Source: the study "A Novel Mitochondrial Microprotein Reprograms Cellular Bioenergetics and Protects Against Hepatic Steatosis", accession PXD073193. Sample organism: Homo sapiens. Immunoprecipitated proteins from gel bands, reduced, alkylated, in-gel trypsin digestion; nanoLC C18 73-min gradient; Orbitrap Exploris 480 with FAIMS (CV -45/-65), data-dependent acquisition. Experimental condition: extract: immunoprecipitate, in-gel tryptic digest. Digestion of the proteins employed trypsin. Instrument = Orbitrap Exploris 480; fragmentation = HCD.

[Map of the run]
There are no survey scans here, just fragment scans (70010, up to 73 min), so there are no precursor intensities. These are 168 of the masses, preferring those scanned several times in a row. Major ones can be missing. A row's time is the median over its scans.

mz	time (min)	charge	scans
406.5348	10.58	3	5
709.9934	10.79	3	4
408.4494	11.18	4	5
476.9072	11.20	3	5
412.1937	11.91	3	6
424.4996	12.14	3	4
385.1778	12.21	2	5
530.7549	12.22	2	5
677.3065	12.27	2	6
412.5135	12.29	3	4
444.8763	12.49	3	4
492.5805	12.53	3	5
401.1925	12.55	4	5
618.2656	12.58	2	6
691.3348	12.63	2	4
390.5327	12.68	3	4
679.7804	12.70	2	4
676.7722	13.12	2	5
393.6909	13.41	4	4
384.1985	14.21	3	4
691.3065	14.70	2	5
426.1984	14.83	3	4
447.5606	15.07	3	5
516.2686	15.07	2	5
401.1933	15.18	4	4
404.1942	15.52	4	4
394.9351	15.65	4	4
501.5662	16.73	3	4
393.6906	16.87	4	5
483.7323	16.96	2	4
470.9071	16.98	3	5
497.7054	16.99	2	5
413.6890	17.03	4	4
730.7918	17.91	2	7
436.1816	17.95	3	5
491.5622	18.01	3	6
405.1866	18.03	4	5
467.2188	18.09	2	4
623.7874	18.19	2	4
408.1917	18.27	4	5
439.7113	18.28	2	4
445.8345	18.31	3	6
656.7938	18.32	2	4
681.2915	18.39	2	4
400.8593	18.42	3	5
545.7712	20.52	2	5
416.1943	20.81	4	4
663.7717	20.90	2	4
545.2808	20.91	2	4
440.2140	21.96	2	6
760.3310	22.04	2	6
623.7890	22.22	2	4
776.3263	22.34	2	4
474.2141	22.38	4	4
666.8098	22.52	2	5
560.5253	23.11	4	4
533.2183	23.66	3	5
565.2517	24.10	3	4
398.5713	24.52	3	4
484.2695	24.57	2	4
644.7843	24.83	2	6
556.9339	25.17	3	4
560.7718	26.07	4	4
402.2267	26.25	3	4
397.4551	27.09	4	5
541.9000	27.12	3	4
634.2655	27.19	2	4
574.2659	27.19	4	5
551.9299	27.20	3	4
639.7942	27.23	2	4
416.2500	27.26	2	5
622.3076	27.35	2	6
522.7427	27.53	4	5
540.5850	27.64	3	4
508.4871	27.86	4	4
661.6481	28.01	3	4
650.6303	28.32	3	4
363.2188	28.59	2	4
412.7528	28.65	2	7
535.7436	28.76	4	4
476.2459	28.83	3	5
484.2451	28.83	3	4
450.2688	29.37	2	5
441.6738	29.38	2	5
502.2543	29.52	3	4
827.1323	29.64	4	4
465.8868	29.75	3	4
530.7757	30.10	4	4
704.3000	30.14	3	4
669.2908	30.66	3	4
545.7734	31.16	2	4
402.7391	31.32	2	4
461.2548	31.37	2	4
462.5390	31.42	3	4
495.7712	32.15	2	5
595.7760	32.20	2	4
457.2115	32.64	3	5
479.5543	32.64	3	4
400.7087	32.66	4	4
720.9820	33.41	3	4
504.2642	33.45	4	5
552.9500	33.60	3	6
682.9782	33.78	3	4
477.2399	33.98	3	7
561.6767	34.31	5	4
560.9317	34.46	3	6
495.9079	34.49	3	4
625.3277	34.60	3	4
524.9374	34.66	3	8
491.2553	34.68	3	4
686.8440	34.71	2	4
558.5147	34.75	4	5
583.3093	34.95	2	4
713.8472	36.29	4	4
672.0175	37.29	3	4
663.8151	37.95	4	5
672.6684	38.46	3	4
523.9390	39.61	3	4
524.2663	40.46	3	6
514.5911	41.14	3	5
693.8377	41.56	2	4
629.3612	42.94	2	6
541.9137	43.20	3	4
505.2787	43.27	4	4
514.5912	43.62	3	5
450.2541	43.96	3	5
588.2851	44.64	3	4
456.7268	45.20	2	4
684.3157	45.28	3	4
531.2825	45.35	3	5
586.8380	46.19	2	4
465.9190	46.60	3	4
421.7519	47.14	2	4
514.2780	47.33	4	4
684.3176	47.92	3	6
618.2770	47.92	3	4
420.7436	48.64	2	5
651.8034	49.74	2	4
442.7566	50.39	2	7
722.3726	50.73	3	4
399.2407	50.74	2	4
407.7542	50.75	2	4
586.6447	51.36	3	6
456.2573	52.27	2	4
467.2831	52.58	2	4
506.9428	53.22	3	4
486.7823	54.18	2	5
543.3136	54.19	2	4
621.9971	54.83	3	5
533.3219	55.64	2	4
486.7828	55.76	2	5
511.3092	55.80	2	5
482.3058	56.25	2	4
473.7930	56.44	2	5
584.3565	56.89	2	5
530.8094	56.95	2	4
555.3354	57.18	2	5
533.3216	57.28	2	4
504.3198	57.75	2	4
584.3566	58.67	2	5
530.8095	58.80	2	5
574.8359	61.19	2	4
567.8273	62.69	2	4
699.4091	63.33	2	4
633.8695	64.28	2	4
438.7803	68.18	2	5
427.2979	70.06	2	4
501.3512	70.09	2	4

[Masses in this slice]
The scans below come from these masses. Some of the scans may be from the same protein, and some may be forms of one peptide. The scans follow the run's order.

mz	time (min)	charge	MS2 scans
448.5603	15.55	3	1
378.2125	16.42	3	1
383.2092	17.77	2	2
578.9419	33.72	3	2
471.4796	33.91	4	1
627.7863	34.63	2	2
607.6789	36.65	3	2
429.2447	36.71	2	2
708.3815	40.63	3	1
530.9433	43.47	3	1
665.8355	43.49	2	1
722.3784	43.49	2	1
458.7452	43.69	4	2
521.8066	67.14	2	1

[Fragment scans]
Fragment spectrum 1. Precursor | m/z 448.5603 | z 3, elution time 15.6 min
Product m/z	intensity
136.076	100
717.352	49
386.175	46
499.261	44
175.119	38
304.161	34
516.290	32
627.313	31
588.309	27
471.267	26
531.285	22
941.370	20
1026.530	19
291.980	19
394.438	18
Rank 1: DRNLQEGNLER
Reliability: very strong, 99%
Protein: Transmembrane emp24 domain-containing protein 1 (TMED1, Q13445)
Fragment assignments:
m/z 175.119: y1
m/z 304.161: y2
m/z 531.285: y4
m/z 588.309: y5
m/z 717.352: y6
m/z 386.175: b3
m/z 499.261: b4
m/z 627.313: b5
m/z 471.267: a4

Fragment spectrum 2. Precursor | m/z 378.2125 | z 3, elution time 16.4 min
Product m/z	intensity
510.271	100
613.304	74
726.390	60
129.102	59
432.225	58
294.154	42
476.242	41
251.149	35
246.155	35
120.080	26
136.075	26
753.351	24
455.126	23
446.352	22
Rank 1: LGVHLHTEAR
Reliability: very strong, 99%
Protein: Tumor necrosis factor ligand superfamily member 9 (TNFSF9, P41273)
Fragment assignments:
m/z 246.155: y2
m/z 476.242: y4
m/z 613.304: y5
m/z 726.390: y6
m/z 432.225: y7(2+)
m/z 510.271: y9(2+)
m/z 251.149: int(HL)
m/z 294.154: int(GVH)

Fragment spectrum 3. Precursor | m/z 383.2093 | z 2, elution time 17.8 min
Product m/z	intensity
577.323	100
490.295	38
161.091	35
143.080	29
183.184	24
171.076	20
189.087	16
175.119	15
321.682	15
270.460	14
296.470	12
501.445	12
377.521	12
Rank 1: STSLTTR
Reliability: strong, 90%
Protein: Mucin-6 (MUC6, Q6W4X9)
Fragment assignments:
m/z 175.119: y1
m/z 490.295: y4
m/z 577.323: y5
m/z 189.087: b2
m/z 171.076: b2-18
m/z 161.091: a2

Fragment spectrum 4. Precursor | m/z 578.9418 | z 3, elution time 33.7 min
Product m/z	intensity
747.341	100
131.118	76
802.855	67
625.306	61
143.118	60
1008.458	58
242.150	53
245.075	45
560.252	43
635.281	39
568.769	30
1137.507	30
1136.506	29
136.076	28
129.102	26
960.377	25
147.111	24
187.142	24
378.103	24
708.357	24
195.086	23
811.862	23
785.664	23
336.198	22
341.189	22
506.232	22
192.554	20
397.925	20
Rank 1: LQDEIQNMKEEMAR
Reliability: strong, 90%
Protein: Vimentin (VIM, P08670)
Fragment assignments:
m/z 506.232: y4
m/z 635.281: y5
m/z 1008.458: y8
m/z 1136.506: y9
m/z 568.769: y9(2+)
m/z 625.306: y10(2+)
m/z 747.341: y12(2+)
m/z 242.150: b2
m/z 560.252: y9-17(2+)
m/z 802.855: y13-17(2+)
m/z 245.075: int(DE)
m/z 1137.507: y9 13C

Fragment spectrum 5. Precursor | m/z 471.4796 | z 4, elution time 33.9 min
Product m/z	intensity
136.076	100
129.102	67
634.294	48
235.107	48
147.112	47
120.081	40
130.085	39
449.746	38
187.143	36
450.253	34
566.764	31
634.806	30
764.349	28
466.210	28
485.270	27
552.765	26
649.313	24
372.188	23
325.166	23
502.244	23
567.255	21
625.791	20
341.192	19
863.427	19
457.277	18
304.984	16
Rank 1: KGADIMYTGT(-18.01)VDC(+57.02)WRK
Reliability: moderate, 80%
Competing matches: KGADIMYT(-18.01)GTVDC(+57.02)WRK, very weak, 5%
The doubt is over which residue is modified.
Protein: ADP/ATP translocase 3 (SLC25A6, P12236) (or a close relative)
Fragment assignments, assuming the first:
m/z 147.112: y1
m/z 649.313: y4
m/z 325.166: y4(2+)
m/z 764.349: y5
m/z 863.427: y6
m/z 502.244: y8(2+)
m/z 552.765: y9(2+)
m/z 634.294: y10(2+)
m/z 372.188: b4
m/z 485.270: b5
m/z 129.102: y1-18
m/z 130.085: y1-17
m/z 625.791: y10-17(2+)
m/z 120.081: b3-18(2+)
m/z 457.277: a5
m/z 136.076: imm(Y)

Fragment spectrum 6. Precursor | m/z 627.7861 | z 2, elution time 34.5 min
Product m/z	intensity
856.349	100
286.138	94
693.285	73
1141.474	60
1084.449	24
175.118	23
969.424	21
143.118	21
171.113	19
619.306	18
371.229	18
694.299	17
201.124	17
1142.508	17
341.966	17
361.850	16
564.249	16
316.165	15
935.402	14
Rank 1: LGDLYEEEMR
Reliability: very strong, 99%
Protein: Vimentin (VIM, P08670)
Fragment assignments:
m/z 175.118: y1
m/z 564.249: y4
m/z 693.285: y5
m/z 856.349: y6
m/z 969.424: y7
m/z 1084.449: y8
m/z 1141.474: y9
m/z 171.113: b2
m/z 286.138: b3
m/z 143.118: a2

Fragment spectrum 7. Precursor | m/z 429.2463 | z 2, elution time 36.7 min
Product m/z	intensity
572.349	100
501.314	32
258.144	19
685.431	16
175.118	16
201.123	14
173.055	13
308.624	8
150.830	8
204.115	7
Rank 1: DGLALGVGR
Reliability: very strong, 99%
Protein: Kin of IRRE-like protein 3 (KIRREL3, Q8IZU9)
Fragment assignments:
m/z 175.118: y1
m/z 501.314: y5
m/z 572.349: y6
m/z 685.431: y7
m/z 173.055: b2
m/z 258.144: a3

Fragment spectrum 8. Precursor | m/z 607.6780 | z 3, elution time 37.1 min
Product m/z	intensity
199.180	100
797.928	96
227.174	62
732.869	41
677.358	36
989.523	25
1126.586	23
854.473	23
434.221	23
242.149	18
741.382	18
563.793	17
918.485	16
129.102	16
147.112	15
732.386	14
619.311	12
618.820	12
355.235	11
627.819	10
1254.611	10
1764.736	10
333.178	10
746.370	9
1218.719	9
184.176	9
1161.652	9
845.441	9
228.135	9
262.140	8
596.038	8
Rank 1: LIIQAGIKEVIFM(+15.99)SDK
Reliability: strong, 90%
Protein: Deoxycytidylate deaminase (DCTD, P32321)
Fragment assignments:
m/z 147.112: y1
m/z 262.140: y2
m/z 677.358: y12(2+)
m/z 741.382: y13(2+)
m/z 797.928: y14(2+)
m/z 854.473: y15(2+)
m/z 227.174: b2
m/z 129.102: y1-18
m/z 1161.652: y10-64
m/z 732.386: y13-18(2+)
m/z 732.869: y13-17(2+)
m/z 199.180: a2
m/z 242.149: int(IQ)
m/z 355.235: int(IIQ)

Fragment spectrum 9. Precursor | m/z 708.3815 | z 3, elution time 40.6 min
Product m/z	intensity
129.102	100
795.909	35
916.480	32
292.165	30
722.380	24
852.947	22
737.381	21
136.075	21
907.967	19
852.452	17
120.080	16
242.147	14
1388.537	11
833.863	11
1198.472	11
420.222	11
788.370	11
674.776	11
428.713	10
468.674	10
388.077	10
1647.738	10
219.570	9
Rank 1: YKQIFLGGVDKHTQFWR
Reliability: strong, 90%
Protein: ADP/ATP translocase 3 (SLC25A6, P12236)
Fragment assignments:
m/z 737.381: y5
m/z 722.380: y12(2+)
m/z 795.909: y13(2+)
m/z 852.452: y14(2+)
m/z 916.480: y15(2+)
m/z 292.165: b2
m/z 420.222: b3
m/z 428.713: y6-18(2+)
m/z 907.967: y15-17(2+)
m/z 242.147: int(QI)
m/z 120.080: imm(F)
m/z 136.075: imm(Y)
m/z 852.947: y14(2+) 13C

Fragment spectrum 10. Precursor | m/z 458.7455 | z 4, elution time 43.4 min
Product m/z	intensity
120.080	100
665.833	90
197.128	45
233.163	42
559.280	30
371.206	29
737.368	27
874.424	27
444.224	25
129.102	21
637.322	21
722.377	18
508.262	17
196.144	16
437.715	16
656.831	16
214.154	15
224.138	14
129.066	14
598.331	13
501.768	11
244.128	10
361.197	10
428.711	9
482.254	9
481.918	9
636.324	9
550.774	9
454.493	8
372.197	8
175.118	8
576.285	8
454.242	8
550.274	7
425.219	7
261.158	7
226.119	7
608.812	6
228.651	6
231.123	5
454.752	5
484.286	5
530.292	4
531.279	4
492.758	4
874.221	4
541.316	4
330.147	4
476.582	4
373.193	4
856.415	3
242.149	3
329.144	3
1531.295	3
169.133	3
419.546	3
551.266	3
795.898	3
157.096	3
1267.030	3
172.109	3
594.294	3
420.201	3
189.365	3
Relative to scan 9, the neutral mass is about 291.17 Da lighter. Recurring here: that scan's y5, y12(2+) and y13(2+).
Rank 1: QIFLGGVDKHTQFWR
Reliability: very strong, 99%
Protein: ADP/ATP translocase 3 (SLC25A6, P12236)
Fragment assignments:
m/z 175.118: y1
m/z 361.197: y2
m/z 508.262: y3
m/z 636.324: y4
m/z 737.368: y5
m/z 874.424: y6
m/z 437.715: y6(2+)
m/z 501.768: y7(2+)
m/z 559.280: y8(2+)
m/z 373.193: y8(3+)
m/z 608.812: y9(2+)
m/z 637.322: y10(2+)
m/z 425.219: y10(3+)
m/z 665.833: y11(2+)
m/z 444.224: y11(3+)
m/z 722.377: y12(2+)
m/z 481.918: y12(3+)
m/z 795.898: y13(2+)
m/z 242.149: b2
m/z 856.415: y6-18
m/z 428.711: y6-18(2+)
m/z 492.758: y7-18(2+)
m/z 550.274: y8-18(2+)
m/z 550.774: y8-17(2+)
m/z 656.831: y11-18(2+)
m/z 224.138: b2-18
m/z 371.206: b3-18
m/z 372.197: b3-17
m/z 484.286: b4-18
m/z 541.316: b5-18
m/z 598.331: b6-18
m/z 214.154: a2
m/z 454.242: precursor-18(4+)
m/z 454.493: precursor-17(4+)
m/z 129.102: int(GV-28)
m/z 157.096: int(GV)
m/z 233.163: int(IF-28)
m/z 244.128: int(DK)
m/z 261.158: int(IF)
m/z 329.144: int(GGVD)
m/z 120.080: imm(F)
m/z 482.254: y12(3+) 13C

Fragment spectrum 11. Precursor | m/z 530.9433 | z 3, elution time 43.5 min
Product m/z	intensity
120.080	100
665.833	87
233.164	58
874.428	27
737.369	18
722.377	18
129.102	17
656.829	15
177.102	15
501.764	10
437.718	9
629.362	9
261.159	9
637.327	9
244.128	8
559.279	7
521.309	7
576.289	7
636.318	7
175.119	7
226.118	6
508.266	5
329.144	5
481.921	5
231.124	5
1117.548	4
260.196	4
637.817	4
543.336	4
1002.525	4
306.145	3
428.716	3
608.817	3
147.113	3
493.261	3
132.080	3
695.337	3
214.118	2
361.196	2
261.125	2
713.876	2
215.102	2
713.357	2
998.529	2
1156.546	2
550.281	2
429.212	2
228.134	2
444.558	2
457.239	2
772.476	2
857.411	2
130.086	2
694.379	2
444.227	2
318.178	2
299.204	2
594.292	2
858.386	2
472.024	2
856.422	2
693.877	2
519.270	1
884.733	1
Compared with scan 10, this peptide measures about 241.14 Da lighter. Recurring here: scan 10's y7(2+), y8(2+), y9(2+), y10(2+), y11(2+), y11(3+), y12(2+) and y12(3+).
Rank 1: FLGGVDKHTQFWR
Reliability: very strong, 99%
Protein: ADP/ATP translocase 3 (SLC25A6, P12236)
Fragment assignments:
m/z 175.119: y1
m/z 361.196: y2
m/z 508.266: y3
m/z 636.318: y4
m/z 737.369: y5
m/z 874.428: y6
m/z 437.718: y6(2+)
m/z 1002.525: y7
m/z 501.764: y7(2+)
m/z 1117.548: y8
m/z 559.279: y8(2+)
m/z 608.817: y9(2+)
m/z 637.327: y10(2+)
m/z 665.833: y11(2+)
m/z 444.227: y11(3+)
m/z 722.377: y12(2+)
m/z 481.921: y12(3+)
m/z 261.159: b2
m/z 318.178: b3
m/z 856.422: y6-18
m/z 857.411: y6-17
m/z 428.716: y6-18(2+)
m/z 550.281: y8-18(2+)
m/z 656.829: y11-18(2+)
m/z 233.164: a2
m/z 214.118: int(GGV)
m/z 215.102: int(VD)
m/z 228.134: int(LGG)
m/z 244.128: int(DK)
m/z 329.144: int(GGVD)
m/z 120.080: imm(F)
m/z 444.558: y11(3+) 13C

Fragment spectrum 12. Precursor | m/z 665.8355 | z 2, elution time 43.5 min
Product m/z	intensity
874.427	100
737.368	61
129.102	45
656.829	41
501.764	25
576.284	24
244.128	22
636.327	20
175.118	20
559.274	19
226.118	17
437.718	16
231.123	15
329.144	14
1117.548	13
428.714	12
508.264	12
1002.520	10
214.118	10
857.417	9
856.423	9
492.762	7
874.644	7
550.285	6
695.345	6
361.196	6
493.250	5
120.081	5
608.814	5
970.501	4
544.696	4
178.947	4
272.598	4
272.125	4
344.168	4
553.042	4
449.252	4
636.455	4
Compared with scan 11, this peptide measures about 260.15 Da lighter. Recurring here: scan 11's y5, y6, y6(2+), y7, y7(2+), y8, y8(2+) and y9(2+).
Rank 1: GGVDKHTQFWR
Reliability: very strong, 99%
Protein: ADP/ATP translocase 3 (SLC25A6, P12236)
Fragment assignments:
m/z 175.118: y1
m/z 361.196: y2
m/z 508.264: y3
m/z 636.327: y4
m/z 737.368: y5
m/z 874.427: y6
m/z 437.718: y6(2+)
m/z 1002.520: y7
m/z 501.764: y7(2+)
m/z 1117.548: y8
m/z 559.274: y8(2+)
m/z 608.814: y9(2+)
m/z 214.118: b3
m/z 329.144: b4
m/z 695.345: b7
m/z 344.168: y2-17
m/z 856.423: y6-18
m/z 428.714: y6-18(2+)
m/z 492.762: y7-18(2+)
m/z 493.250: y7-17(2+)
m/z 576.284: b6-18
m/z 656.829: precursor-18(2+)
m/z 244.128: int(DK)
m/z 272.125: int(GVD)
m/z 120.081: imm(F)

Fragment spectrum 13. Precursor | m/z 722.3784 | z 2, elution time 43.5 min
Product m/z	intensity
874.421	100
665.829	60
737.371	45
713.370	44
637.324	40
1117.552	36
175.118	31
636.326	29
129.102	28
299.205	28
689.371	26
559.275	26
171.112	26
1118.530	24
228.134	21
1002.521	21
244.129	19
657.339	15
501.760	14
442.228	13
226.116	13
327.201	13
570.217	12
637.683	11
Compared with scan 12, the neutral mass is about 113.09 Da heavier. Recurring here: scan 12's y1, y4, y5, y6, y7, y7(2+), y8 and y8(2+). Moved by the same mass: scan 12's b3 to 327.201 (b4 here), b4 to 442.228 (b5 here).
Rank 1: LGGVDKHTQFWR
Reliability: very strong, 99%
Protein: ADP/ATP translocase 3 (SLC25A6, P12236)
Fragment assignments:
m/z 175.118: y1
m/z 636.326: y4
m/z 737.371: y5
m/z 874.421: y6
m/z 1002.521: y7
m/z 501.760: y7(2+)
m/z 1117.552: y8
m/z 559.275: y8(2+)
m/z 637.324: y10(2+)
m/z 665.829: y11(2+)
m/z 171.112: b2
m/z 228.134: b3
m/z 327.201: b4
m/z 442.228: b5
m/z 689.371: b7-18
m/z 299.205: a4
m/z 713.370: precursor-18(2+)
m/z 244.129: int(DK)

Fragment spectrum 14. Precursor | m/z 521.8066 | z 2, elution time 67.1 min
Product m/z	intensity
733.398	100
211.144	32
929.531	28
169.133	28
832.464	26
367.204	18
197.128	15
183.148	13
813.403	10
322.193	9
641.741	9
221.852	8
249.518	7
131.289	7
Rank 1: IPVLPYGQR
Reliability: strong, 90%
Protein: Katanin-interacting protein (KATNIP, O60303)
Fragment assignments:
m/z 733.398: y6
m/z 367.204: y6(2+)
m/z 832.464: y7
m/z 929.531: y8
m/z 211.144: b2
m/z 183.148: a2
m/z 169.133: int(PV-28)
m/z 197.128: int(PV)

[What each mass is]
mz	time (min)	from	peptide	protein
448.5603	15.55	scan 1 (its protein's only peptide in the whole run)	DRNLQEGNLER	TMED1 (rests on one peptide)
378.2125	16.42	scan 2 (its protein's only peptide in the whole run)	LGVHLHTEAR	TNFSF9 (rests on one peptide)
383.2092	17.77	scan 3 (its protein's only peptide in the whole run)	STSLTTR	MUC6 (rests on one peptide)
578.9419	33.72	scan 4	LQDEIQNMKEEMAR	VIM
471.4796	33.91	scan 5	KGADIMYTGT(-18.01)VDC(+57.02)WRK (site uncertain)	SLC25A6 (or a close relative)
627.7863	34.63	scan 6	LGDLYEEEMR	VIM
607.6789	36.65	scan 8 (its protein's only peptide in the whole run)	LIIQAGIKEVIFM(+15.99)SDK	DCTD (rests on one peptide)
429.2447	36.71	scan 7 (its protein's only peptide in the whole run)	DGLALGVGR	KIRREL3 (rests on one peptide)
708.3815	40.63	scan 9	YKQIFLGGVDKHTQFWR	SLC25A6
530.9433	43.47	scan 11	FLGGVDKHTQFWR	SLC25A6
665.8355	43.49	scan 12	GGVDKHTQFWR	SLC25A6
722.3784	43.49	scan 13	LGGVDKHTQFWR	SLC25A6
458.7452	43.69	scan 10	QIFLGGVDKHTQFWR	SLC25A6
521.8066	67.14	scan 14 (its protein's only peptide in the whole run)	IPVLPYGQR	KATNIP (rests on one peptide)

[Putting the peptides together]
- Scans 4 and 6: 2 peptides of Vimentin (VIM, P08670). These scans cover residues 146-155 and 365-378 of its 466 residues.
- Scans 5, 9, 10, 11, 12 and 13: 6 peptides of ADP/ATP translocase 3 (SLC25A6, P12236). These scans cover residues 95-111 and 245-260 of its 298 residues. 1 of the peptides could also come from a close relative.